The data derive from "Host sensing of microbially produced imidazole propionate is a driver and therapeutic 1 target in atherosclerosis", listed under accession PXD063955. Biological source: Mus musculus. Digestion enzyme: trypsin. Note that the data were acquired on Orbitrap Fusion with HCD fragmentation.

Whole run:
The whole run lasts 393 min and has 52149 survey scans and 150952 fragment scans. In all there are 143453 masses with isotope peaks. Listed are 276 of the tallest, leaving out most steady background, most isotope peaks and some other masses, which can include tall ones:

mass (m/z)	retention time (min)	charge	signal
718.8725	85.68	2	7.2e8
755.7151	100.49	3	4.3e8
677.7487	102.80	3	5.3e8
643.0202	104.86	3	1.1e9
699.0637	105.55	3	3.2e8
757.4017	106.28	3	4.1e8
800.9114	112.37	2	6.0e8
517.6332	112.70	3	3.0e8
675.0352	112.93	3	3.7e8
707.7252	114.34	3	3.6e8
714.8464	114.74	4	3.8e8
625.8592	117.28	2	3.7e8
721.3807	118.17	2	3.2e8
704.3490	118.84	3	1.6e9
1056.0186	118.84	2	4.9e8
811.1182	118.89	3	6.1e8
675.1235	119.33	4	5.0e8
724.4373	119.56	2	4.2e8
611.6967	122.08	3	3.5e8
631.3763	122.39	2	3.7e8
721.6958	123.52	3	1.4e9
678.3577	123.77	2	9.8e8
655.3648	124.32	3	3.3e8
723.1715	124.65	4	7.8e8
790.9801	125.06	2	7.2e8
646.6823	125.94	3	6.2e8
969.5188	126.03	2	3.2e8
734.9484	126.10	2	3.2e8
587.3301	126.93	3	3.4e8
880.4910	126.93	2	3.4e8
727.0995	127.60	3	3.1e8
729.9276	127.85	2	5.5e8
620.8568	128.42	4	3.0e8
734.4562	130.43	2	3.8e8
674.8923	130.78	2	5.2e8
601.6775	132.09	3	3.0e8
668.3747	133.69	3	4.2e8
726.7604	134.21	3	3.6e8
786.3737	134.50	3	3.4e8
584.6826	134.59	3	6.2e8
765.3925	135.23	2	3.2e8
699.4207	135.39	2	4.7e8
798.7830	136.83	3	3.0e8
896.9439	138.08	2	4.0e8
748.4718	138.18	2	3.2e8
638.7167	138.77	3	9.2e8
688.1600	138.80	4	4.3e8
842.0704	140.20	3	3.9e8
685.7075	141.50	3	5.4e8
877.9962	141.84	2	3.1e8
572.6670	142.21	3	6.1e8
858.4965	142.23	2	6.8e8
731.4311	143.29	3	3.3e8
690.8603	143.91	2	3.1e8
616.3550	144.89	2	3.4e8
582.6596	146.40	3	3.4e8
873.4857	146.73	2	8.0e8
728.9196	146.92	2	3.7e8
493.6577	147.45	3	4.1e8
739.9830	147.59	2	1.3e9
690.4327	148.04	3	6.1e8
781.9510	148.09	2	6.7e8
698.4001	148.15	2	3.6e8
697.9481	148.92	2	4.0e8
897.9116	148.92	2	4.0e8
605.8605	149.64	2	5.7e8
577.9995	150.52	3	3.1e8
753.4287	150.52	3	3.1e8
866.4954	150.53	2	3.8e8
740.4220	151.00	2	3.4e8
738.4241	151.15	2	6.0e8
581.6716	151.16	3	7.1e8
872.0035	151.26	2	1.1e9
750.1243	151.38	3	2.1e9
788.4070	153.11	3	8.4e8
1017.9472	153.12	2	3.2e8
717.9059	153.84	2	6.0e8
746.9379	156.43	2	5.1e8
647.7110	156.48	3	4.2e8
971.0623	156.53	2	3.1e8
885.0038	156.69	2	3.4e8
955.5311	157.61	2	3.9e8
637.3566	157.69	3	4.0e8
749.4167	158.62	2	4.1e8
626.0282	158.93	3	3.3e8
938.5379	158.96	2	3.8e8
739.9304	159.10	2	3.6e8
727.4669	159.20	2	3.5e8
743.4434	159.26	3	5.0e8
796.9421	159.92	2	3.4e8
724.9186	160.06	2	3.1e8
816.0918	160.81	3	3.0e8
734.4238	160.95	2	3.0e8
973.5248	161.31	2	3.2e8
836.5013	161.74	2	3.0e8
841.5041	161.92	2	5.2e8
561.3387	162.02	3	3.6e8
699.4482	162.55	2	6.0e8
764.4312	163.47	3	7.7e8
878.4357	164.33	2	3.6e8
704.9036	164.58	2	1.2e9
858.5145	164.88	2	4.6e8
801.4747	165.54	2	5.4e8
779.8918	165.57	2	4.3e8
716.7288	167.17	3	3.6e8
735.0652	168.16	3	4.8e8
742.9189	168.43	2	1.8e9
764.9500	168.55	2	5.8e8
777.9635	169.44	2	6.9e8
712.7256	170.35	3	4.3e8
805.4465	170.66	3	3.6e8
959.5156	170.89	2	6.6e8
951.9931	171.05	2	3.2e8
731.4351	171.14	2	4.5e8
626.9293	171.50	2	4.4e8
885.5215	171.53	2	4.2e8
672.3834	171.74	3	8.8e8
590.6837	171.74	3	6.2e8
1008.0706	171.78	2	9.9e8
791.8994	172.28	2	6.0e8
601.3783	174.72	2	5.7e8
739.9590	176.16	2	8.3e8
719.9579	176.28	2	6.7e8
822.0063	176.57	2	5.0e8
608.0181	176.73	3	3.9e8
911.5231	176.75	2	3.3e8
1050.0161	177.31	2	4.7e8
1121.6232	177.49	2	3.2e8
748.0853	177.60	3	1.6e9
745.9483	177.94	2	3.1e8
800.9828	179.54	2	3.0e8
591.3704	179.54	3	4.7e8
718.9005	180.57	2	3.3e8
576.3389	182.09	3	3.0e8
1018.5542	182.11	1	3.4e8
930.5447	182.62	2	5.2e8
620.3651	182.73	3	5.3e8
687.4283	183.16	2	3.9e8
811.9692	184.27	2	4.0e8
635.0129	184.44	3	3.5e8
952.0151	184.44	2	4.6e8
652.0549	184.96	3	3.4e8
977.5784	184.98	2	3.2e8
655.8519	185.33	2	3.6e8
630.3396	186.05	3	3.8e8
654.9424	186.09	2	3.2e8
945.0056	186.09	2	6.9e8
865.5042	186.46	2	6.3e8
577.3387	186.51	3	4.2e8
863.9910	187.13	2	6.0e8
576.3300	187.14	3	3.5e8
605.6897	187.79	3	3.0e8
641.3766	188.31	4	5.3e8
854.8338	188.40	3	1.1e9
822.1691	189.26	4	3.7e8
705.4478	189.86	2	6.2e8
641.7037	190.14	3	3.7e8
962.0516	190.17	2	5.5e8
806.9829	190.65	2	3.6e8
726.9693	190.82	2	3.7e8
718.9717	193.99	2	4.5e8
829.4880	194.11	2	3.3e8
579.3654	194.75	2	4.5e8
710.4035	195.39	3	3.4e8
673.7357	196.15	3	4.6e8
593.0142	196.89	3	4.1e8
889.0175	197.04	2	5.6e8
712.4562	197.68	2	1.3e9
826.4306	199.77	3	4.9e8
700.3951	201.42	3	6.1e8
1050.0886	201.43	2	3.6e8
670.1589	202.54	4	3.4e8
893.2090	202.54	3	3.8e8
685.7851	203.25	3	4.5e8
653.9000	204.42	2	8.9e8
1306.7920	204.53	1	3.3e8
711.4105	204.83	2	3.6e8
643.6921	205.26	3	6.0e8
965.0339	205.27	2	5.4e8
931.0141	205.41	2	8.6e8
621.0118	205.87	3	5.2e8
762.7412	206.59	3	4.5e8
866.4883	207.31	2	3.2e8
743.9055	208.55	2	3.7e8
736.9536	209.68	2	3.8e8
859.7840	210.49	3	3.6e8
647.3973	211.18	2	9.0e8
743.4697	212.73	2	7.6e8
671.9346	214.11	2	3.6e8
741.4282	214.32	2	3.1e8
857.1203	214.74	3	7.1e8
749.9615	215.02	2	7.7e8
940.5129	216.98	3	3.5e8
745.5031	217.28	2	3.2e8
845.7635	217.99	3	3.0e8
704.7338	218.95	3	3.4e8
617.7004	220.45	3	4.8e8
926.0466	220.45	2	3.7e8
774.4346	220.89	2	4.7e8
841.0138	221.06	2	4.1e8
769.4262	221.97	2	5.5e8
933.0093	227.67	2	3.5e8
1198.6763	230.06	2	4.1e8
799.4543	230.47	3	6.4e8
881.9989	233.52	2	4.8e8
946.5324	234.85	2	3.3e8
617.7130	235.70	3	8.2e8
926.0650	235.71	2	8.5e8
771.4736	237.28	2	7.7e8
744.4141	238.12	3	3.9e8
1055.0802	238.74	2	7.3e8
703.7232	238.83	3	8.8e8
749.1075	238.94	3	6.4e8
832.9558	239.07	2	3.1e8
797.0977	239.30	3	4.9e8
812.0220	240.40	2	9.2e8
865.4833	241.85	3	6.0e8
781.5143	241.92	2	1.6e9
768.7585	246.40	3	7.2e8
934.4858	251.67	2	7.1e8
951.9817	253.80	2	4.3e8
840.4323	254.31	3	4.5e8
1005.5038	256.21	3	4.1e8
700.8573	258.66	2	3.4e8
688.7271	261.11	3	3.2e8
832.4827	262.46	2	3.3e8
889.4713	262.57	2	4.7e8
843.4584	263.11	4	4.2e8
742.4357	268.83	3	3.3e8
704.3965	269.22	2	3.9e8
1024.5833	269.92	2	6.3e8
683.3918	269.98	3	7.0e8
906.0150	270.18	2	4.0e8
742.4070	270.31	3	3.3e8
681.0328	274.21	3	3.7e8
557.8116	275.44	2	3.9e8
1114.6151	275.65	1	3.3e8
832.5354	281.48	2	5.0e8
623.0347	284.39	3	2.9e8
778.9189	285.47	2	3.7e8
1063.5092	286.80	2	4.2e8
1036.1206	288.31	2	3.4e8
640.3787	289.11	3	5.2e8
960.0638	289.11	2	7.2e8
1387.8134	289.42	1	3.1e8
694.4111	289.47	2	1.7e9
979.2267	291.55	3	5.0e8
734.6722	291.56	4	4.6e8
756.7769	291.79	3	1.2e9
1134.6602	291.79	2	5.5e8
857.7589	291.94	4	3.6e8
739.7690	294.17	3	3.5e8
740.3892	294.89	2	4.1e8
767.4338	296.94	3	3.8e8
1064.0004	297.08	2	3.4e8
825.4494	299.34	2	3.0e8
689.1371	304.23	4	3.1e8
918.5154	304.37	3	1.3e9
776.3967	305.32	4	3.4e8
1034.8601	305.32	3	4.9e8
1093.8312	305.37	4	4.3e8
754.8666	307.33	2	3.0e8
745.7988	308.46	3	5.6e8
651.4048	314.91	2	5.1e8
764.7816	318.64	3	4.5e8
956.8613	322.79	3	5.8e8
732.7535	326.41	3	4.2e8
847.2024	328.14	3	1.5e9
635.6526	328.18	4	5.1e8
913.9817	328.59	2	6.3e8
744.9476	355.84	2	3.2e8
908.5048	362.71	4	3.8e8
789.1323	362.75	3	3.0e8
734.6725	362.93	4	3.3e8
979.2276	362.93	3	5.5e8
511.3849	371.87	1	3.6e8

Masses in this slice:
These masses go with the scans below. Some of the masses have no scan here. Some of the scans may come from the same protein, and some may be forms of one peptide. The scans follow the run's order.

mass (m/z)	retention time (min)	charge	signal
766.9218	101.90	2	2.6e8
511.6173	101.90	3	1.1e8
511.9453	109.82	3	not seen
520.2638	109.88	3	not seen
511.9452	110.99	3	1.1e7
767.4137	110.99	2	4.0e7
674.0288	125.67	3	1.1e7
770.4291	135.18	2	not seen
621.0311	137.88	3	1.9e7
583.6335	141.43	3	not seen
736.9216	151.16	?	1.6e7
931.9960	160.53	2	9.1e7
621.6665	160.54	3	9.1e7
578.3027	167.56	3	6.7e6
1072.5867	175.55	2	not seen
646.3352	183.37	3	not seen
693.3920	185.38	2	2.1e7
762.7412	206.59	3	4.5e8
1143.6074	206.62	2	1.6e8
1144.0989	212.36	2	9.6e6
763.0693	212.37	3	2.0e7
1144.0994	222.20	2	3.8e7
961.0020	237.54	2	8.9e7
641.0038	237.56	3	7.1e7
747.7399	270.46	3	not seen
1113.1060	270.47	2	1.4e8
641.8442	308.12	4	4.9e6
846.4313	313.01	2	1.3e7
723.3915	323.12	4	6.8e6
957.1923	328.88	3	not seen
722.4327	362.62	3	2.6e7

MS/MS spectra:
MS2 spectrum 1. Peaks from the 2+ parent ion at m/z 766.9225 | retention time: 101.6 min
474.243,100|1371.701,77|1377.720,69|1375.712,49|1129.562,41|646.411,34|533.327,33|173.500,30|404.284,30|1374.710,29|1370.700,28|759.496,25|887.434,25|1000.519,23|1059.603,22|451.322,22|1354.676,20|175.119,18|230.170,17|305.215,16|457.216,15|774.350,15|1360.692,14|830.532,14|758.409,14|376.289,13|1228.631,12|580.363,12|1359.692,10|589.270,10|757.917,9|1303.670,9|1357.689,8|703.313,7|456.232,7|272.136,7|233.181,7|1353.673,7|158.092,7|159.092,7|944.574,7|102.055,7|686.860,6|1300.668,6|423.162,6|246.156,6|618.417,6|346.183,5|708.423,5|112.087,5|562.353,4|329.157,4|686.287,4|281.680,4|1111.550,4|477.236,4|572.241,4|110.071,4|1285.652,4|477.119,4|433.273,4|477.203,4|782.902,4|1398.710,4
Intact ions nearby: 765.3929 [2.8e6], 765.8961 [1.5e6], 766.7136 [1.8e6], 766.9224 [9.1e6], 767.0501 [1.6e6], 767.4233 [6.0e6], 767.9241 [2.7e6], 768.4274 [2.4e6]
Possible sequences:
1) [+304.2071]-VEIIANDQGNR [very strong, 99%]
From: Heat shock cognate 71 kDa protein (Hspa8, P63017) (or a close relative)
Fragment matches: 102.055 imm E | 112.087 imm R-17 | 158.092 y1-17 | 175.119 y1 | 272.136 y2-17 | 305.215 cleaved tag | 329.157 y3-17 | 346.183 y3 | 376.289 a1 | 404.284 b1 | 456.232 y4-18 | 457.216 y4-17 | 474.243 y4 | 533.327 b2 | 572.241 y5-17 | 589.270 y5 | 618.417 a3 | 646.411 b3 | 686.287 y6-17 | 703.313 y6 | 757.917 prec-18^2 | 758.409 prec-17^2 | 759.496 b4 | 774.350 y7 | 830.532 b5 | 887.434 y8 | 944.574 b6 | 1000.519 y9 | 1059.603 b7 | 1111.550 y10-18 | 1129.562 y10

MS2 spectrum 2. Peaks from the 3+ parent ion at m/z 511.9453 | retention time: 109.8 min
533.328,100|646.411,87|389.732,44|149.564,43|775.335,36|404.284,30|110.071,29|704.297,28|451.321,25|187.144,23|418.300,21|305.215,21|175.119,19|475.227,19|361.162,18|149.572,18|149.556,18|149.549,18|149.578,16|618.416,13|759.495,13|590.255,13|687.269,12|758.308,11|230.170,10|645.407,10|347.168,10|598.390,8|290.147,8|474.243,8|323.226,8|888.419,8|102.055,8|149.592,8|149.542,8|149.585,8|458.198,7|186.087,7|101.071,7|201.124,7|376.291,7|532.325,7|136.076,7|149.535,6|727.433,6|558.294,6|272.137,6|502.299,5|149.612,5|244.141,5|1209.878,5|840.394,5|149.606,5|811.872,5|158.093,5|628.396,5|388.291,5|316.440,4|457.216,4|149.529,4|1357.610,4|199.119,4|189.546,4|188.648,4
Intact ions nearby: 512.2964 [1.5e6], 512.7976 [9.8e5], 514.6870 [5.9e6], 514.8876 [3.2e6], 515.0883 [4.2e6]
Compared with scan 1, the neutral mass is about 0.98 Da heavier. Recurring here: that scan's b1, b2, b3, b4 and y1. Moved by the same mass: that scan's y3 to 347.168, y4 to 475.227, y5 to 590.255, y6 to 704.297, y7 to 775.335.
Possible sequences:
1) [+304.2071]-VEIIANDQGN[+0.9840]R [strong, 95%]
From: Heat shock cognate 71 kDa protein (Hspa8, P63017) (or a close relative)
Fragment matches: 101.071 imm Q | 102.055 imm E | 158.093 y1-17 | 175.119 y1 | 186.087 internal AN | 272.137 y2-18 | 290.147 y2 | 305.215 cleaved tag | 347.168 y3 | 376.291 a1 | 404.284 b1 | 457.216 y4-18 | 458.198 y4-17 | 475.227 y4 | 533.328 b2 | 590.255 y5 | 618.416 a3 | 628.396 b3-18 | 646.411 b3 | 687.269 y6-17 | 704.297 y6 | 758.308 y7-17 | 759.495 b4 | 775.335 y7 | 888.419 y8

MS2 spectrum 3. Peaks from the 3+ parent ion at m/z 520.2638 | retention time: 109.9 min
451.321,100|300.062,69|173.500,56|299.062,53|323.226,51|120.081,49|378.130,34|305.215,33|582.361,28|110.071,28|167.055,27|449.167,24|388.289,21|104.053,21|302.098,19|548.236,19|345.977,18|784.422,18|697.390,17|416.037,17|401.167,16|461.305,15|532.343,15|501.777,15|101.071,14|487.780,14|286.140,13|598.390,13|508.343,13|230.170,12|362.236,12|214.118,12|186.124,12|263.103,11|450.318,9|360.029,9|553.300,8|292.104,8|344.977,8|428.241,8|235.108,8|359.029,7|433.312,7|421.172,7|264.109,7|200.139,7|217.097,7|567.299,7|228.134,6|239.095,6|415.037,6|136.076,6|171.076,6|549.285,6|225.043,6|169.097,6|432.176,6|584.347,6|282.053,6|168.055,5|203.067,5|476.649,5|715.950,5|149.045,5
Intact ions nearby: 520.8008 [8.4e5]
Possible sequences:
1) FDDAVVQSDMK[+304.2071] [very strong, 99%]
From: Heat shock cognate 71 kDa protein (Hspa8, P63017)
Fragment matches: 101.071 imm Q | 104.053 imm M | 120.081 imm F | 235.108 a2 | 263.103 b2 | 286.140 internal DAV | 302.098 internal DDA | 305.215 cleaved tag | 378.130 b3 | 401.167 internal DDAV | 421.172 a4 | 433.312 y1-18 | 449.167 b4 | 451.321 y1 | 548.236 b5 | 582.361 y2 | 697.390 y3 | 784.422 y4

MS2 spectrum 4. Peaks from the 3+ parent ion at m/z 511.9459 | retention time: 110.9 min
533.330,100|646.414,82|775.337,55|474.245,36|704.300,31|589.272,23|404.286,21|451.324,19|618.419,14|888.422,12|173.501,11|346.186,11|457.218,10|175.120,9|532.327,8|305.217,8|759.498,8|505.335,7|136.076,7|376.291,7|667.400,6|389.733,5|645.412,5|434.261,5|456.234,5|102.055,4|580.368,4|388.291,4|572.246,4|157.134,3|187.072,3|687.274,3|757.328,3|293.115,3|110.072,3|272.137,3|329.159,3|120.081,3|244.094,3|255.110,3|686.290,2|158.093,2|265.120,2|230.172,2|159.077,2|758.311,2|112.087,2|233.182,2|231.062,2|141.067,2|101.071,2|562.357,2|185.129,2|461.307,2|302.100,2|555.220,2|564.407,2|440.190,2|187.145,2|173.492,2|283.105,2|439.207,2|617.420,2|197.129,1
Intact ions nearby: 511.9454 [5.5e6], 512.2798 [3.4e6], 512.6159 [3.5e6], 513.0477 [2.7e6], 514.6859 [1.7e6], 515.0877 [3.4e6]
Same precursor as scan 2. A modification may sit on another residue here, which would move the fragments between the two sites. Recurring here: scan 2's b1, b2, b3, b4, y1, y6, y7 and y8.
Possible sequences:
1) [+304.2071]-VEIIAN[+0.9840]DQGNR [very strong, 99%]
From: Heat shock cognate 71 kDa protein (Hspa8, P63017) (or a close relative)
Fragment matches: 101.071 imm Q | 102.055 imm E | 112.087 imm R-17 | 157.134 internal IA-28 | 158.093 y1-17 | 159.077 internal AN[+0.9840]-28 | 175.120 y1 | 185.129 internal IA | 187.072 internal AN[+0.9840] | 231.062 internal N[+0.9840]D | 244.094 internal DQ | 272.137 y2-17 | 302.100 internal AN[+0.9840]D | 305.217 cleaved tag | 329.159 y3-17 | 346.186 y3 | 376.291 a1 | 404.286 b1 | 456.234 y4-18 | 457.218 y4-17 | 474.245 y4 | 505.335 a2 | 533.330 b2 | 572.246 y5-17 | 589.272 y5 | 618.419 a3 | 646.414 b3 | 686.290 y6-18 | 687.274 y6-17 | 704.300 y6 | 757.328 y7-18 | 758.311 y7-17 | 759.498 b4 | 775.337 y7 | 888.422 y8

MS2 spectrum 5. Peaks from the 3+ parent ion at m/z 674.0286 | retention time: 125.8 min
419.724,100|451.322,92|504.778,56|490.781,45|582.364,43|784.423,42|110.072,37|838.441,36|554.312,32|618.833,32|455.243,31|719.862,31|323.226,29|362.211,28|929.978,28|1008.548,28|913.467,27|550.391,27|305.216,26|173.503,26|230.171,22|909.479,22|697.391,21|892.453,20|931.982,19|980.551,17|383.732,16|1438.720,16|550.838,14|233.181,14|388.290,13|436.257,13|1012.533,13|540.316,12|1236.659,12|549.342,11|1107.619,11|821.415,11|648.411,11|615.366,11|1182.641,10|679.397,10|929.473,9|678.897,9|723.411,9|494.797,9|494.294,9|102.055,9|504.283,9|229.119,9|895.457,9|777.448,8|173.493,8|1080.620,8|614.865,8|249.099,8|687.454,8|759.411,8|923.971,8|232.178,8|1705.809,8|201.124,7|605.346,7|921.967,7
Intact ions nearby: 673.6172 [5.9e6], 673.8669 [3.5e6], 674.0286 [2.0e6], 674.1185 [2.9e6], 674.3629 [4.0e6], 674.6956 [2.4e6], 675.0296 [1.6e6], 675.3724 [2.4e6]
Compared with scan 3, the neutral mass is about 461.29 Da heavier. Recurring here: scan 3's y1, y2, y3 and y4.
Possible sequences:
1) [+304.2071]-RFDDAVVQ[+0.9840]SDMK[+304.2071] [very strong, 99%]
From: Heat shock cognate 71 kDa protein (Hspa8, P63017)
Fragment matches: 201.124 internal VQ[+0.9840]-28 | 229.119 internal VQ[+0.9840] | 305.216 cleaved tag | 362.211 b3^2 | 419.724 b4^2 | 451.322 y1 | 455.243 b5^2 | 504.778 b6^2 | 554.312 b7^2 | 582.364 y2 | 618.833 b8^2 | 697.391 y3 | 719.862 b10^2 | 723.411 b3 | 784.423 y4 | 821.415 b4-17 | 838.441 b4 | 892.453 b5-17 | 895.457 y5-18 | 909.479 b5 | 913.467 y5 | 980.551 a6 | 1008.548 b6 | 1012.533 y6 | 1107.619 b7 | 1182.641 y8 | 1236.659 b8 | 1438.720 b10

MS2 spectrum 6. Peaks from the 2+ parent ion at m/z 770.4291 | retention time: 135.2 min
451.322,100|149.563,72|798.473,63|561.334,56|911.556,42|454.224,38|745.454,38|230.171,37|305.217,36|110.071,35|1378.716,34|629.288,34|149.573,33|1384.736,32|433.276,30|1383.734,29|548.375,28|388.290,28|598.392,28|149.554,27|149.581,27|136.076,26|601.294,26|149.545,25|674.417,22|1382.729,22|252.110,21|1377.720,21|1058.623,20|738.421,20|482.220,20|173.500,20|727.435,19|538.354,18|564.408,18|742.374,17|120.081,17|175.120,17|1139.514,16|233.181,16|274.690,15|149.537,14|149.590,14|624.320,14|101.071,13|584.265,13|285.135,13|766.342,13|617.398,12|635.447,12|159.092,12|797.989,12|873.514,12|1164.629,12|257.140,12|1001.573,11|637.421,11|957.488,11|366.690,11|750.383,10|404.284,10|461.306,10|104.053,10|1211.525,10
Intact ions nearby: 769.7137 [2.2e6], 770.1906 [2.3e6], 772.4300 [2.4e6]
Possible sequences:
1) MVNHFIAEFK[+304.2071] [strong, 90%]
From: Heat shock cognate 71 kDa protein (Hspa8, P63017)
Fragment matches: 104.053 imm M | 110.071 imm H | 120.081 imm F | 305.217 cleaved tag | 451.322 y1 | 454.224 a4 | 482.220 b4 | 598.392 y2 | 601.294 a5 | 629.288 b5 | 727.435 y3 | 742.374 b6 | 798.473 y4 | 911.556 y5 | 1058.623 y6

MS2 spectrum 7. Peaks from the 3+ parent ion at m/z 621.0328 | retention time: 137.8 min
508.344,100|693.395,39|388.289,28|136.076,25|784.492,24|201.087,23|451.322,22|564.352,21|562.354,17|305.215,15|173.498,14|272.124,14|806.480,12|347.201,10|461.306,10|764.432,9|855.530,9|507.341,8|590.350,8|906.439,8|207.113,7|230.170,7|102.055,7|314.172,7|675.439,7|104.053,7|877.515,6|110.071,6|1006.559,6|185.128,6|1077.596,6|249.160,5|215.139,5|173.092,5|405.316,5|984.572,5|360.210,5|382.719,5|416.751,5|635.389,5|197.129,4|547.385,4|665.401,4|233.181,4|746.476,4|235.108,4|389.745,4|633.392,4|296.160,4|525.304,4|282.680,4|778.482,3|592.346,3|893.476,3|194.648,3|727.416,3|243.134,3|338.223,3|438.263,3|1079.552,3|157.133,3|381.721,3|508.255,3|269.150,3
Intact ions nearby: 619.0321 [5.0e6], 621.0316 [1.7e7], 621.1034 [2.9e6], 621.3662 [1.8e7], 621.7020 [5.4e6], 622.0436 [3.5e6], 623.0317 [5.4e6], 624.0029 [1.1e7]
Possible sequences:
1) MK[+304.2071]EIAEAYLGK[+304.2071] [very strong, 99%]
From: Heat shock cognate 71 kDa protein (Hspa8, P63017)
Fragment matches: 102.055 imm E | 104.053 imm M | 136.076 imm Y | 157.133 internal IA-28 | 173.092 internal AE-28 | 185.128 internal IA | 201.087 internal AE | 207.113 internal AY-28 | 215.139 internal EI-28 | 235.108 internal AY | 243.134 internal EI | 272.124 internal AEA | 282.680 b2^2 | 296.160 internal EIA-18 | 305.215 cleaved tag | 314.172 internal EIA | 347.201 b3^2 | 451.322 y1 | 508.344 y2 | 562.354 internal K[+304.2071]E | 564.352 b2 | 665.401 a3 | 675.439 internal K[+304.2071]EI | 693.395 b3 | 746.476 internal K[+304.2071]EIA | 778.482 a4 | 784.492 y4 | 806.480 b4 | 855.530 y5 | 877.515 b5 | 984.572 y6 | 1006.559 b6 | 1077.596 b7

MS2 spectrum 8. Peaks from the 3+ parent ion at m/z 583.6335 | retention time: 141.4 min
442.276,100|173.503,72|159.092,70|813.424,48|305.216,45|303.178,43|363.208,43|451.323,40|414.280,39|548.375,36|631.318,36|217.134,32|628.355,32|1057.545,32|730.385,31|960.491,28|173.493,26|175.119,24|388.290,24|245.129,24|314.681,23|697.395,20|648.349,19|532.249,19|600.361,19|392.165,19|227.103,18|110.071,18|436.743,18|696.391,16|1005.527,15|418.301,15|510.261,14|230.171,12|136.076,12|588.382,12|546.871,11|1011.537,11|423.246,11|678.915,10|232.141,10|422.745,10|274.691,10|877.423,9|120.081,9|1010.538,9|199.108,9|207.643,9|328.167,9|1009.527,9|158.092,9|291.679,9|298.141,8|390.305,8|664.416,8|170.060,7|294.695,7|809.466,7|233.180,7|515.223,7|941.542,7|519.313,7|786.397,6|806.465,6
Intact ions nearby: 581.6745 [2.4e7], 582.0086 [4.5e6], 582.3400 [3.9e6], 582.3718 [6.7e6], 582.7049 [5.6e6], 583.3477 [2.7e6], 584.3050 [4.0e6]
Possible sequences:
1) [+304.2071]-HWPFM[+15.9949]VVNDAGR [very strong, 99%]
From: Heat shock cognate 71 kDa protein (Hspa8, P63017)
Fragment matches: 110.071 imm H | 120.081 imm F | 158.092 y1-17 | 159.092 imm W | 175.119 y1 | 217.134 internal PF-28 | 232.141 y2 | 245.129 internal PF | 303.178 y3 | 305.216 cleaved tag | 314.681 b2^2 | 363.208 b3^2 | 392.165 internal PFM[+15.9949] | 414.280 a1 | 436.743 b4^2 | 442.276 b1 | 510.261 b5^2 | 515.223 y5-17 | 532.249 y5 | 600.361 a2 | 628.355 b2 | 631.318 y6 | 730.385 y7 | 813.424 y8-64 | 877.423 y8 | 960.491 y9-64 | 1057.545 y10-64

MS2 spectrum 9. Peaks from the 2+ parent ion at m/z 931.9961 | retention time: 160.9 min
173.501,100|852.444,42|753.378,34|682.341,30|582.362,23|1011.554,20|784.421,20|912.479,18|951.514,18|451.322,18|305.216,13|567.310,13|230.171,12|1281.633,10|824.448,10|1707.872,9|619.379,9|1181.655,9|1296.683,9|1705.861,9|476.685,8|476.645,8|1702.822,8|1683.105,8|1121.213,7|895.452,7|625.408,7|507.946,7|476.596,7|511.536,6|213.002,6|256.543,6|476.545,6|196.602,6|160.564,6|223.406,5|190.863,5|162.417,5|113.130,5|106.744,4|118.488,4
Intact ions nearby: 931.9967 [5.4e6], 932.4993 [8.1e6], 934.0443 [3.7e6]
Against scan 3, the neutral mass is about 304.21 Da heavier. The peaks in common include that scan's y1, y2 and y4. Moved by the same mass: that scan's b2 to 567.310, b3 to 682.341, b4 to 753.378, b5 to 852.444.
Possible sequences:
1) [+304.2071]-FDDAVVQSDMK[+304.2071] [very strong, 99%]
From: Heat shock cognate 71 kDa protein (Hspa8, P63017)
Fragment matches: 305.216 cleaved tag | 451.322 y1 | 567.310 b2 | 582.362 y2 | 682.341 b3 | 753.378 b4 | 784.421 y4 | 824.448 a5 | 852.444 b5 | 895.452 y5-17 | 912.479 y5 | 951.514 b6 | 1011.554 y6 | 1181.655 y8 | 1281.633 b9 | 1296.683 y9

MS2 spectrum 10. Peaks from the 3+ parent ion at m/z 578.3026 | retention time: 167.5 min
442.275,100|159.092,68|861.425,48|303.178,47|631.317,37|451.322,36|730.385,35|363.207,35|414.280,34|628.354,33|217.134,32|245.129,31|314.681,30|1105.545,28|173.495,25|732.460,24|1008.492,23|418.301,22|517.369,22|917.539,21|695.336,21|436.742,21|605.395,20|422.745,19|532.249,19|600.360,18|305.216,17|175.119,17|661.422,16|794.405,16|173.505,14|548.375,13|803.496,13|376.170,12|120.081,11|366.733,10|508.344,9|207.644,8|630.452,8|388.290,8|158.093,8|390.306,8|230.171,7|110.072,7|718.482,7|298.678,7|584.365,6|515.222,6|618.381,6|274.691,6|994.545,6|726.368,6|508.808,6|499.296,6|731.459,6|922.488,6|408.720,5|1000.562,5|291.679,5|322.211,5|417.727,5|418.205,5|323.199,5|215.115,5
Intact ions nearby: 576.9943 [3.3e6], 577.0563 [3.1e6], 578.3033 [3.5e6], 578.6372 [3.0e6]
Against scan 8, the neutral mass is about 15.99 Da lighter. Shared peaks include that scan's b2^2, b3^2, b4^2, y1, y3, y5, y6 and y7. Moved by the same mass: scan 8's y8 to 861.425.
Possible sequences:
1) [+304.2071]-HWPFMVVNDAGR [very strong, 99%]
From: Heat shock cognate 71 kDa protein (Hspa8, P63017)
Fragment matches: 110.072 imm H | 120.081 imm F | 158.093 y1-17 | 159.092 imm W | 175.119 y1 | 215.115 y2-17 | 217.134 internal PF-28 | 245.129 internal PF | 303.178 y3 | 305.216 cleaved tag | 314.681 b2^2 | 363.207 b3^2 | 376.170 internal PFM | 414.280 a1 | 418.205 y4 | 436.742 b4^2 | 442.275 b1 | 515.222 y5-17 | 532.249 y5 | 600.360 a2 | 628.354 b2 | 631.317 y6 | 730.385 y7 | 861.425 y8 | 1008.492 y9 | 1105.545 y10

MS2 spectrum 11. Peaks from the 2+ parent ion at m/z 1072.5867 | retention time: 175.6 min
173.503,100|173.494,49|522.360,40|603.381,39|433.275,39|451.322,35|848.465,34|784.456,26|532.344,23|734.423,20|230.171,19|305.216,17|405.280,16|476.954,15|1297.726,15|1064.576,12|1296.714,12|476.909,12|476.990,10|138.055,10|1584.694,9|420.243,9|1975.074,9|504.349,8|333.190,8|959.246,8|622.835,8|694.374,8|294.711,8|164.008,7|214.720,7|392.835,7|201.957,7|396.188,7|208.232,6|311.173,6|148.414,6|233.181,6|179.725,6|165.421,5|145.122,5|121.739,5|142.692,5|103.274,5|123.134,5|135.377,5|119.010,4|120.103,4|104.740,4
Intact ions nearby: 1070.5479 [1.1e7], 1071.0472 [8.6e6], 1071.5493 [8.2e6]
Possible sequences:
1) [+304.2071]-QVAMNPTNTVFDAK[+304.2071] [very strong, 99%]
From: Heat shock cognate 71 kDa protein (Hspa8, P63017)
Fragment matches: 305.216 cleaved tag | 405.280 a1 | 433.275 b1 | 451.322 y1 | 504.349 a2 | 522.360 y2 | 532.344 b2 | 603.381 b3 | 734.423 b4 | 784.456 y4 | 848.465 b5 | 1296.714 y9 | 1297.726 y9 iso1

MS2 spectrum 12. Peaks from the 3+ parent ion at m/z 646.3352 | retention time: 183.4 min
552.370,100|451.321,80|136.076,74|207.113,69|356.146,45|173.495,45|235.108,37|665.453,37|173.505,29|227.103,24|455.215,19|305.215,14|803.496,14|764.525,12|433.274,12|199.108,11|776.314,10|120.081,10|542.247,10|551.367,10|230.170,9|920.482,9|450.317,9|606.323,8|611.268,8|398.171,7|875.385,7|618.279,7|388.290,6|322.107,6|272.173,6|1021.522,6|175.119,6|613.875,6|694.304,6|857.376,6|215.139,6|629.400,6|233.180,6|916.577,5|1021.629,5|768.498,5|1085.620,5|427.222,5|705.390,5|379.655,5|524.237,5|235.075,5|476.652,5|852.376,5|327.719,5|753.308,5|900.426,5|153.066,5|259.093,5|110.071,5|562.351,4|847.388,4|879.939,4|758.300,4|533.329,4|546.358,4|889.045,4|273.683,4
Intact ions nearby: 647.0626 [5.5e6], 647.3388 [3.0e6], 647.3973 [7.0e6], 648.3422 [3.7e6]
Possible sequences:
1) SFYPEEVSSM[+15.9949]VLTK[+304.2071] [very strong, 99%]
From: Heat shock cognate 71 kDa protein (Hspa8, P63017)
Fragment matches: 120.081 imm F | 136.076 imm Y | 199.108 internal PE-28 | 207.113 a2 | 215.139 internal LT | 227.103 internal PE | 235.075 internal SM[+15.9949] | 235.108 b2 | 259.093 internal EE | 305.215 cleaved tag | 322.107 internal SSM[+15.9949] | 356.146 internal PEE | 398.171 b3 | 451.321 y1 | 455.215 internal PEEV | 542.247 internal PEEVS | 552.370 y2 | 665.453 y3 | 753.308 b6 | 764.525 y4 | 852.376 b7 | 1021.629 y7-64 | 1085.620 y7

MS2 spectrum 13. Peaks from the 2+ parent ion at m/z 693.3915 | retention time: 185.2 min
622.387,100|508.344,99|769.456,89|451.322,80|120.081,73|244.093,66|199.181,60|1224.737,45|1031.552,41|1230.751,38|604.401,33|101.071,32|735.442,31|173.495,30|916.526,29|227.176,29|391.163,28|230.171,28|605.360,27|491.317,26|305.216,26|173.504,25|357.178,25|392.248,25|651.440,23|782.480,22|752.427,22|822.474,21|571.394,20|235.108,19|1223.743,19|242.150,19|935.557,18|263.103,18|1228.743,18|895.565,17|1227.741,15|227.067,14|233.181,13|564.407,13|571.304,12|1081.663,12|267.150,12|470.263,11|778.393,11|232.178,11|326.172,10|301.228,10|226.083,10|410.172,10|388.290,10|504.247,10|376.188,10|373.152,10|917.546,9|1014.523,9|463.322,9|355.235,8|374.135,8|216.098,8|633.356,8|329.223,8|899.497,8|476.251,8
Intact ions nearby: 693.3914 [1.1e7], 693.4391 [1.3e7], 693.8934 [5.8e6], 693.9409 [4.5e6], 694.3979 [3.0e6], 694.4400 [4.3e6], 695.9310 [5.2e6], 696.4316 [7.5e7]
Possible sequences:
1) LLQDFFNGK[+304.2071] [very strong, 99%]
From: Heat shock cognate 71 kDa protein (Hspa8, P63017) (or a close relative)
Fragment matches: 101.071 imm Q | 120.081 imm F | 199.181 a2 | 216.098 internal QD-28 | 227.176 b2 | 235.108 internal DF-28 | 242.150 internal LQ | 244.093 internal QD | 263.103 internal DF | 305.216 cleaved tag | 355.235 b3 | 357.178 internal LQD | 391.163 internal QDF | 410.172 internal DFF | 451.322 y1 | 470.263 b4 | 491.317 y2-17 | 504.247 internal LQDF | 508.344 y2 | 571.304 y7-18^2 | 605.360 y3-17 | 622.387 y3 | 752.427 y4-17 | 769.456 y4 | 899.497 y5-17 | 916.526 y5 | 1014.523 y6-17 | 1031.552 y6

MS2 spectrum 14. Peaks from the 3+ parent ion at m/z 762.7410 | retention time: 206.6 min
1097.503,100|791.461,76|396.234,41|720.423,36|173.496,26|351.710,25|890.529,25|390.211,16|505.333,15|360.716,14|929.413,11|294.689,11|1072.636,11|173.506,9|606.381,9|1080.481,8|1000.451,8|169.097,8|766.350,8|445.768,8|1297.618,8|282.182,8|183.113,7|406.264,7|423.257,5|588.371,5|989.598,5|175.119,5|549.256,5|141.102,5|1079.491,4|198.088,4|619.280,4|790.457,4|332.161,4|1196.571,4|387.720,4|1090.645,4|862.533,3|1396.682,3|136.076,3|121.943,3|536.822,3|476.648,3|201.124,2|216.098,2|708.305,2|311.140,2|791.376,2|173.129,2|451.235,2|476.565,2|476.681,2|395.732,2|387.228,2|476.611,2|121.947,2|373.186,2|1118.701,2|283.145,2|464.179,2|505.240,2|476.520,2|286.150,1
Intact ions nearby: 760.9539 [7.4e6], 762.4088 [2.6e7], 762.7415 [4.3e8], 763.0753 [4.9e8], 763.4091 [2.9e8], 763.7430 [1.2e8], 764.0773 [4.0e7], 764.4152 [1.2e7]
Possible sequences:
1) [+304.2071]-TVTNAVVTVPAYFNDSQR [very strong, 99%]
From: Heat shock cognate 71 kDa protein (Hspa8, P63017)
Fragment matches: 136.076 imm Y | 141.102 internal PA-28 | 169.097 internal PA | 173.129 internal VT-28 | 175.119 y1 | 183.113 internal VT-18 | 198.088 internal TN-18 | 201.124 internal VT | 216.098 internal TN | 283.145 internal YF-28 | 286.150 y2-17 | 311.140 internal YF | 332.161 internal PAY | 373.186 y3-17 | 390.211 y3 | 406.264 b1 | 464.179 internal FNDS | 505.240 y4 | 505.333 b2 | 549.256 y9^2 | 588.371 b3-18 | 606.381 b3 | 619.280 y5 | 708.305 internal PAYFND | 720.423 b4 | 766.350 y6 | 791.461 b5 | 862.533 a6 | 890.529 b6 | 929.413 y7 | 989.598 b7 | 1000.451 y8 | 1072.636 b8-18 | 1079.491 y9-18 | 1080.481 y9-17 | 1090.645 b8 | 1097.503 y9 | 1196.571 y10 | 1297.618 y11 | 1396.682 y12

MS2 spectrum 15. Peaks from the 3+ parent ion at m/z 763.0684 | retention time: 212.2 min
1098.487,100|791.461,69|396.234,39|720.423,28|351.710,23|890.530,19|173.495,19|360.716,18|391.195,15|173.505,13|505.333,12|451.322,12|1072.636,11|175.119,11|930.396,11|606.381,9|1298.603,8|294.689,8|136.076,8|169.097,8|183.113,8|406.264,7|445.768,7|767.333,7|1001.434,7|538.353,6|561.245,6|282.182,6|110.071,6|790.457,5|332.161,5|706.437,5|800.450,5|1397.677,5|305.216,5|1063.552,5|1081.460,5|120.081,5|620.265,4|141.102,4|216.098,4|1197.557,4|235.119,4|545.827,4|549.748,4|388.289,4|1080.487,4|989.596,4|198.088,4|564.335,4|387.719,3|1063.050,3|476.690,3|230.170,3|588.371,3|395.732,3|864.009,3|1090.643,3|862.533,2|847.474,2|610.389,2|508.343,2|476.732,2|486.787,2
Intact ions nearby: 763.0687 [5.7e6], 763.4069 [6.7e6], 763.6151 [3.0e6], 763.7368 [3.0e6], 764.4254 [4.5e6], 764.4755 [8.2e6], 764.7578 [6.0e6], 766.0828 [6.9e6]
Against scan 14, this peptide measures about 0.98 Da heavier. The peaks in common include scan 14's b2, b3, b4, b5, b6, b7, b8 and y1. Shifted by that mass: that scan's y3 to 391.195, y5 to 620.265, y6 to 767.333, y7 to 930.396, y8 to 1001.434.
Possible sequences:
1) [+304.2071]-TVTNAVVTVPAYFNDSQ[+0.9840]R [strong, 95%]
From: Heat shock cognate 71 kDa protein (Hspa8, P63017)
Fragment matches: 120.081 imm F | 136.076 imm Y | 141.102 internal PA-28 | 169.097 internal PA | 175.119 y1 | 198.088 internal TN-18 | 216.098 internal TN | 305.216 cleaved tag | 332.161 internal PAY | 391.195 y3 | 406.264 b1 | 505.333 b2 | 549.748 y9^2 | 588.371 b3-18 | 606.381 b3 | 620.265 y5 | 720.423 b4 | 767.333 y6 | 791.461 b5 | 862.533 a6 | 890.530 b6 | 930.396 y7 | 989.596 b7 | 1001.434 y8 | 1072.636 b8-18 | 1080.487 y9-18 | 1081.460 y9-17 | 1090.643 b8 | 1098.487 y9 | 1197.557 y10 | 1298.603 y11 | 1397.677 y12

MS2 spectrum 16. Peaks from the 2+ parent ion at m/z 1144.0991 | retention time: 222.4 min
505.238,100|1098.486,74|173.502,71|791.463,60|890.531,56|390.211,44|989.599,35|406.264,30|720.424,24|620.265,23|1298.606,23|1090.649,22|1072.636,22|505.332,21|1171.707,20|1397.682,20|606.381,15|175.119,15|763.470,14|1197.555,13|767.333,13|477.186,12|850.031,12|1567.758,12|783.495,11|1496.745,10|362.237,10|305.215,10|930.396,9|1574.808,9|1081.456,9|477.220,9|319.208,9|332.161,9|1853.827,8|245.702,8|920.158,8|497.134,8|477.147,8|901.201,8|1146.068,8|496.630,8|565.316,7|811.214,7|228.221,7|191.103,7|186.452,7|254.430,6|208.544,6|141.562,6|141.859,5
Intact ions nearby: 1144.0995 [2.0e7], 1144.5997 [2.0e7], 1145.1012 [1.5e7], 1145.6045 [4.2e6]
Same neutral mass as scan 15, in a different charge state, but 10 min later. A modification may sit on another residue here, which would move the fragments between the two sites. Recurring here: that scan's y1, y5, y6, y7, y9, y10, y11 and y12.
Possible sequences:
1) [+304.2071]-TVTNAVVTVPAYFN[+0.9840]DSQR [very strong, 99%]
From: Heat shock cognate 71 kDa protein (Hspa8, P63017)
Fragment matches: 175.119 y1 | 305.215 cleaved tag | 332.161 internal PAY | 390.211 y3 | 406.264 b1 | 505.238 y4 | 505.332 b2 | 606.381 b3 | 620.265 y5 | 720.424 b4 | 763.470 a5 | 767.333 y6 | 791.463 b5 | 890.531 b6 | 930.396 y7 | 989.599 b7 | 1072.636 b8-18 | 1081.456 y9-17 | 1090.649 b8 | 1098.486 y9 | 1171.707 b9-18 | 1197.555 y10 | 1298.606 y11 | 1397.682 y12 | 1496.745 y13

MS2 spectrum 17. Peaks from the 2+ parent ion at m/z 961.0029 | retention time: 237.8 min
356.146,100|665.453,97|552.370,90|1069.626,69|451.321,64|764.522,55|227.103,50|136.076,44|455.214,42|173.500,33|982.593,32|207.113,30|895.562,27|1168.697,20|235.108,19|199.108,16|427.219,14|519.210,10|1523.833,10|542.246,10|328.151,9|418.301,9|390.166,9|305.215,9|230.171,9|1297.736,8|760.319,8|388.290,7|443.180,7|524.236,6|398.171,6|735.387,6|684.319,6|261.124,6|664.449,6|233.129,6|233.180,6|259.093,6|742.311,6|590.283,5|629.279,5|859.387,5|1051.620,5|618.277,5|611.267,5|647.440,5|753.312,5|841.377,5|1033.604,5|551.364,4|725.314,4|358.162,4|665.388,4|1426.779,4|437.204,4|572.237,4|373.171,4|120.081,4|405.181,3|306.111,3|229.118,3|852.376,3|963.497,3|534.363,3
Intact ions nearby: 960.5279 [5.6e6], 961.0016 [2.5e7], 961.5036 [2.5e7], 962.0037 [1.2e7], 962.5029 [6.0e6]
Compared with scan 12, the neutral mass is about 15.99 Da lighter. Recurring here: scan 12's b2, b3, b6, b7, y1, y2, y3 and y4. Shifted by that mass: that scan's y7 to 1069.626.
Possible sequences:
1) SFYPEEVSSMVLTK[+304.2071] [very strong, 99%]
From: Heat shock cognate 71 kDa protein (Hspa8, P63017)
Fragment matches: 120.081 imm F | 136.076 imm Y | 199.108 internal PE-28 | 207.113 a2 | 227.103 internal PE | 229.118 internal EV | 233.129 internal YP-28 | 235.108 b2 | 259.093 internal EE | 261.124 internal YP | 305.215 cleaved tag | 306.111 internal SSM | 356.146 internal PEE | 358.162 internal EEV | 390.166 internal YPE | 398.171 b3 | 405.181 internal VSSM | 451.321 y1 | 455.214 internal PEEV | 519.210 internal YPEE | 534.363 y2-18 | 542.246 internal PEEVS | 552.370 y2 | 629.279 internal PEEVSS | 647.440 y3-18 | 665.453 y3 | 725.314 a6 | 753.312 b6 | 764.522 y4 | 852.376 b7 | 895.562 y5 | 982.593 y6 | 1051.620 y7-18 | 1069.626 y7 | 1168.697 y8 | 1297.736 y9 | 1426.779 y10 | 1523.833 y11

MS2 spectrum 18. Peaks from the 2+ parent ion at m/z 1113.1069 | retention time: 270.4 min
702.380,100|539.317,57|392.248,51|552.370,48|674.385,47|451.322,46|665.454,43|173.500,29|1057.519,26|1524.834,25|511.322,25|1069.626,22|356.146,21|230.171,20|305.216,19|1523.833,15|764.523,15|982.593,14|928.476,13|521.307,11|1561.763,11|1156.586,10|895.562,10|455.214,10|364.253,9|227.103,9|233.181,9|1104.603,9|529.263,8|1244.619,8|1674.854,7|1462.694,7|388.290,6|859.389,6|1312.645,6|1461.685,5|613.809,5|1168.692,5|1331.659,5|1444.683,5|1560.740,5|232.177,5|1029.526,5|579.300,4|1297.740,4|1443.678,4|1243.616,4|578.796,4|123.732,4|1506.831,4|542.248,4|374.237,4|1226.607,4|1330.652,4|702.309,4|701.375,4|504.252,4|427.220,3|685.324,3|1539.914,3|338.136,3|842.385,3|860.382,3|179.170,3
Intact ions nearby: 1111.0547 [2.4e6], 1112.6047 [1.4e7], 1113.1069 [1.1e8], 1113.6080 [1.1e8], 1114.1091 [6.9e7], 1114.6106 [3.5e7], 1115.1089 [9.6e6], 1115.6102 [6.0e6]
Compared with scan 17, this peptide measures about 304.21 Da heavier. The peaks in common include scan 17's y3, y4, y5, y6, y7, y8, y9 and y11. Moved by the same mass: that scan's b2 to 539.317, b3 to 702.380, b6 to 1057.519, b7 to 1156.586.
Possible sequences:
1) [+304.2071]-SFYPEEVSSMVLTK[+304.2071] [very strong, 99%]
From: Heat shock cognate 71 kDa protein (Hspa8, P63017)
Fragment matches: 227.103 internal PE | 305.216 cleaved tag | 338.136 internal PEE-18 | 356.146 internal PEE | 364.253 a1 | 392.248 b1 | 451.322 y1 | 455.214 internal PEEV | 511.322 a2 | 521.307 b2-18 | 539.317 b2 | 542.248 internal PEEVS | 552.370 y2 | 665.454 y3 | 674.385 a3 | 702.380 b3 | 764.523 y4 | 895.562 y5 | 928.476 b5 | 982.593 y6 | 1029.526 a6 | 1057.519 b6 | 1069.626 y7 | 1104.603 prec-17^2 | 1156.586 b7 | 1168.692 y8 | 1243.616 b8 | 1297.740 y9 | 1312.645 b9-18 | 1330.652 b9 | 1331.659 b9 iso1 | 1443.678 b10-18 | 1444.683 b10-18 iso1 | 1461.685 b10 | 1462.694 b10 iso1 | 1523.833 y11 | 1524.834 y11 iso1

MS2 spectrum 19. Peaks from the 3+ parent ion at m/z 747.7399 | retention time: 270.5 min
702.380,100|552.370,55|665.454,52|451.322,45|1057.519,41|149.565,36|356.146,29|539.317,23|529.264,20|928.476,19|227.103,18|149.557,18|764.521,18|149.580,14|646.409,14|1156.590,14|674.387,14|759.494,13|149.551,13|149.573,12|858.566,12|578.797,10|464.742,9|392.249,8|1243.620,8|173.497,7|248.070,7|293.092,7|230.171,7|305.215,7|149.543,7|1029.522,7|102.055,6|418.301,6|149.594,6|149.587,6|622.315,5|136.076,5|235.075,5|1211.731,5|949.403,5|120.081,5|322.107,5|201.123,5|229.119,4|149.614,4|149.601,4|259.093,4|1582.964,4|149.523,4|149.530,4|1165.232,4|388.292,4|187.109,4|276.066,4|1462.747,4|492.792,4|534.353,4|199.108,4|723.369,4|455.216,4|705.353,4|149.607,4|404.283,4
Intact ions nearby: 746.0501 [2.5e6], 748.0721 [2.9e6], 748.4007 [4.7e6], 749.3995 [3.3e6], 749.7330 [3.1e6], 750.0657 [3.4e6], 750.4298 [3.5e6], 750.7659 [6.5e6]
Against scan 12, this peptide measures about 304.21 Da heavier. Shared peaks include that scan's y1, y2, y3 and y4. Shifted by that mass: scan 12's b2 to 539.317, b3 to 702.380, b6 to 1057.519, b7 to 1156.590.
Possible sequences:
1) [+304.2071]-SFYPEEVSSM[+15.9949]VLTK[+304.2071] [very strong, 99%]
From: Heat shock cognate 71 kDa protein (Hspa8, P63017)
Fragment matches: 102.055 imm E | 120.081 imm F | 136.076 imm Y | 187.109 internal VS | 199.108 internal PE-28 | 201.123 internal EV-28 | 227.103 internal PE | 229.119 internal EV | 235.075 internal SM[+15.9949] | 259.093 internal EE | 305.215 cleaved tag | 322.107 internal SSM[+15.9949] | 356.146 internal PEE | 392.249 b1 | 451.322 y1 | 455.216 internal PEEV | 539.317 b2 | 552.370 y2 | 665.454 y3 | 674.387 a3 | 702.380 b3 | 764.521 y4 | 928.476 b5 | 1029.522 a6 | 1057.519 b6 | 1156.590 b7 | 1243.620 b8

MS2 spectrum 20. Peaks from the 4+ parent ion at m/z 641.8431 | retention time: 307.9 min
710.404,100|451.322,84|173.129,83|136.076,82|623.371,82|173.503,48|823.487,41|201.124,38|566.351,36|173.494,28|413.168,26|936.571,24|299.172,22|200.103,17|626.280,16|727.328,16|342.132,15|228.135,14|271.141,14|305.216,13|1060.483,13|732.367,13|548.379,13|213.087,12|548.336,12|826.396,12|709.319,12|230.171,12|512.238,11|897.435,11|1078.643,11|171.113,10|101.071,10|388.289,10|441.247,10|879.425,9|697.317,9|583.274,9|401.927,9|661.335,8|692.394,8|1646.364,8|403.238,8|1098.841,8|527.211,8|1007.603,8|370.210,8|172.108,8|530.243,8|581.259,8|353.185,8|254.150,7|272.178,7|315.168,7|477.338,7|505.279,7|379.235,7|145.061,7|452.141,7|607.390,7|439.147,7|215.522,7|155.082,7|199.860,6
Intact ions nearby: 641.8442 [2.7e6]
Possible sequences:
1) SINPDEAVAYGAAVQAAILSGDK[+304.2071] [very strong, 99%]
From: Heat shock cognate 71 kDa protein (Hspa8, P63017)
Fragment matches: 101.071 imm Q | 136.076 imm Y | 145.061 internal SG | 171.113 internal AV | 172.108 internal QA-28 | 173.129 a2 | 200.103 internal QA | 201.124 b2 | 213.087 internal PD | 228.135 internal IN | 271.141 internal QAA | 299.172 internal AVQ | 305.216 cleaved tag | 315.168 b3 | 342.132 internal PDE | 370.210 internal AAVQ | 403.238 y5-18^2 | 413.168 internal PDEA | 451.322 y1 | 512.238 internal PDEAV | 548.336 y2-18 | 566.351 y2 | 583.274 internal PDEAVA | 623.371 y3 | 692.394 y4-18 | 709.319 b7-18 | 710.404 y4 | 727.328 b7 | 823.487 y5 | 826.396 b8 | 879.425 b9-18 | 897.435 b9 | 936.571 y6 | 1007.603 y7 | 1078.643 y8

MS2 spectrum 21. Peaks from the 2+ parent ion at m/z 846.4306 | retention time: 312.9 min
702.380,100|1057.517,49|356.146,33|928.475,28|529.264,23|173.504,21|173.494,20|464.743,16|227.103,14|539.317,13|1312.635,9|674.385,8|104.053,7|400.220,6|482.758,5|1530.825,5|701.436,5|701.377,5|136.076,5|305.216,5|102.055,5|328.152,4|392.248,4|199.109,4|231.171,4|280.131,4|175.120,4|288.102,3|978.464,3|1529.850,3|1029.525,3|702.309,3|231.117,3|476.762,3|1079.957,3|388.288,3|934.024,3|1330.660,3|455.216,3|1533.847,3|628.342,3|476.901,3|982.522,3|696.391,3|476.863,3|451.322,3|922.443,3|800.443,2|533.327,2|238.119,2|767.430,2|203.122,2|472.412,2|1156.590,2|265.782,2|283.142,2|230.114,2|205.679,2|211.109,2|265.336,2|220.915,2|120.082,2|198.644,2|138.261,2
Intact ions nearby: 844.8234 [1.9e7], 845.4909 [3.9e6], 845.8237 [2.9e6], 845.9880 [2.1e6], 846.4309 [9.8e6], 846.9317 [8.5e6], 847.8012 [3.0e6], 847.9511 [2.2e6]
Against scan 18, this peptide measures about 533.35 Da lighter. Shared peaks include that scan's b1, b2, b3, b5, b6, b7 and b9. Moved by the same mass: that scan's y4 to 231.171 (y2 here).
Possible sequences:
1) [+304.2071]-SFYPEEVSSMVL [very strong, 99%]
From: Heat shock cognate 71 kDa protein (Hspa8, P63017)
Fragment matches: 102.055 imm E | 104.053 imm M | 120.082 imm F | 136.076 imm Y | 199.109 internal PE-28 | 203.122 internal MV-28 | 227.103 internal PE | 231.117 internal MV | 231.171 y2 | 305.216 cleaved tag | 356.146 internal PEE | 392.248 b1 | 455.216 internal PEEV | 539.317 b2 | 674.385 a3 | 702.380 b3 | 928.475 b5 | 1029.525 a6 | 1057.517 b6 | 1156.590 b7 | 1312.635 b9-18 | 1330.660 b9

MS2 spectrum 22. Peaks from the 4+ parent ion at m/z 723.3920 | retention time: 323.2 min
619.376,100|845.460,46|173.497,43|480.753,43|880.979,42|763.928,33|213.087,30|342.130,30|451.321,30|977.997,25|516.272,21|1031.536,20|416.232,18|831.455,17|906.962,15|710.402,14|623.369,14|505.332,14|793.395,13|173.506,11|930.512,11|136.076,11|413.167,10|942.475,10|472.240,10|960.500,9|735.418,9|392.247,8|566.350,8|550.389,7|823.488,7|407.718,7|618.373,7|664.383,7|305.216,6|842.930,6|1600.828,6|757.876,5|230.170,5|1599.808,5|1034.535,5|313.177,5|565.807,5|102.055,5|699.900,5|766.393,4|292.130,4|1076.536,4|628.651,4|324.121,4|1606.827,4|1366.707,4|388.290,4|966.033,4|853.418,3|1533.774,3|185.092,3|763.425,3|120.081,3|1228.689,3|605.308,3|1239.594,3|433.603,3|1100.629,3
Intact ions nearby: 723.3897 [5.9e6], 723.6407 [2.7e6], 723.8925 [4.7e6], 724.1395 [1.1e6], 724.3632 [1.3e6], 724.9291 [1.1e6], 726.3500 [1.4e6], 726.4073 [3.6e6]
Possible sequences: no peptide assigned

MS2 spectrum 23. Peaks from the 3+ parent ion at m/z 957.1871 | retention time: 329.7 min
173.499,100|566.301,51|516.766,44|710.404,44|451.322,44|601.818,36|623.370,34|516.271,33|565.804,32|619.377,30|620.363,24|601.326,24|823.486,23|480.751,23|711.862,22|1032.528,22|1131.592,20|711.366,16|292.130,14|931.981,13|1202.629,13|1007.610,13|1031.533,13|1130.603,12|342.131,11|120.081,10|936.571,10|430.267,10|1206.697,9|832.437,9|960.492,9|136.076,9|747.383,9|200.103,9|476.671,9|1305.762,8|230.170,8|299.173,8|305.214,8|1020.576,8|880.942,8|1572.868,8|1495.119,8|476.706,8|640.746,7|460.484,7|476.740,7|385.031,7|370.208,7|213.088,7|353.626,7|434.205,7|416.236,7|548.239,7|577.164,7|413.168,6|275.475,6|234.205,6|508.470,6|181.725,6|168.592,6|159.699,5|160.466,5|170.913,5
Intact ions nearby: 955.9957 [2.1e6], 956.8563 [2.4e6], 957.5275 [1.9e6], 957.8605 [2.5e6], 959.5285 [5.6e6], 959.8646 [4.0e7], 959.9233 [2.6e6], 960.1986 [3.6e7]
Possible sequences: unknown

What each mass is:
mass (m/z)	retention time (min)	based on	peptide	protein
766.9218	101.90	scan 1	[+304.2071]-VEIIANDQGNR	Hspa8 (or a close relative)
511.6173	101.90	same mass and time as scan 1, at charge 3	[+304.2071]-VEIIANDQGNR	Hspa8 (or a close relative)
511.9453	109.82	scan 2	[+304.2071]-VEIIANDQGN[+0.9840]R	Hspa8 (or a close relative)
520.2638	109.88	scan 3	FDDAVVQSDMK[+304.2071]	Hspa8
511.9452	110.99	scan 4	[+304.2071]-VEIIAN[+0.9840]DQGNR	Hspa8 (or a close relative)
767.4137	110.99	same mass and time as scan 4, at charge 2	[+304.2071]-VEIIAN[+0.9840]DQGNR	Hspa8 (or a close relative)
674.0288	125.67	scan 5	[+304.2071]-RFDDAVVQ[+0.9840]SDMK[+304.2071]	Hspa8
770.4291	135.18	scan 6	MVNHFIAEFK[+304.2071]	Hspa8
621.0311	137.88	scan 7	MK[+304.2071]EIAEAYLGK[+304.2071]	Hspa8
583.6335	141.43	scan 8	[+304.2071]-HWPFM[+15.9949]VVNDAGR	Hspa8
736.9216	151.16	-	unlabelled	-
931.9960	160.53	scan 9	[+304.2071]-FDDAVVQSDMK[+304.2071]	Hspa8
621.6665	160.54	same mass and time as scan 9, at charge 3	[+304.2071]-FDDAVVQSDMK[+304.2071]	Hspa8
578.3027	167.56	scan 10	[+304.2071]-HWPFMVVNDAGR	Hspa8
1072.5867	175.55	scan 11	[+304.2071]-QVAMNPTNTVFDAK[+304.2071]	Hspa8
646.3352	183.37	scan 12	SFYPEEVSSM[+15.9949]VLTK[+304.2071]	Hspa8
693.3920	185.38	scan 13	LLQDFFNGK[+304.2071]	Hspa8 (or a close relative)
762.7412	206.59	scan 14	[+304.2071]-TVTNAVVTVPAYFNDSQR	Hspa8
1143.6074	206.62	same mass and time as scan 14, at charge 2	[+304.2071]-TVTNAVVTVPAYFNDSQR	Hspa8
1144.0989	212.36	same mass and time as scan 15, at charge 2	[+304.2071]-TVTNAVVTVPAYFNDSQ[+0.9840]R	Hspa8
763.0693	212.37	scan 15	[+304.2071]-TVTNAVVTVPAYFNDSQ[+0.9840]R	Hspa8
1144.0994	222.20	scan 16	[+304.2071]-TVTNAVVTVPAYFN[+0.9840]DSQR	Hspa8
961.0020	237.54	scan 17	SFYPEEVSSMVLTK[+304.2071]	Hspa8
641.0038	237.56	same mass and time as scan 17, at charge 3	SFYPEEVSSMVLTK[+304.2071]	Hspa8
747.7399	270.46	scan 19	[+304.2071]-SFYPEEVSSM[+15.9949]VLTK[+304.2071]	Hspa8
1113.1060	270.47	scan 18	[+304.2071]-SFYPEEVSSMVLTK[+304.2071]	Hspa8
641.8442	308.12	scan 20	SINPDEAVAYGAAVQAAILSGDK[+304.2071]	Hspa8
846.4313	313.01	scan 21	[+304.2071]-SFYPEEVSSMVL	Hspa8
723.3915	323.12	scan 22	unlabelled	-
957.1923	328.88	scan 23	unlabelled	-
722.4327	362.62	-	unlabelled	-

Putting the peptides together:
- Scans 1, 2, 3, 4, 5, 6, 7, 8, 9, 10, 11, 12, 13, 14, 15, 16, 17, 18, 19, 20 and 21: 12 peptides of Heat shock cognate 71 kDa protein (Hspa8, P63017). These scans cover residues 26-36, 58-71, 77-100, 113-155, 237-246, 349-357 and 362-384 of its 646 residues. 2 of the peptides could also come from a close relative.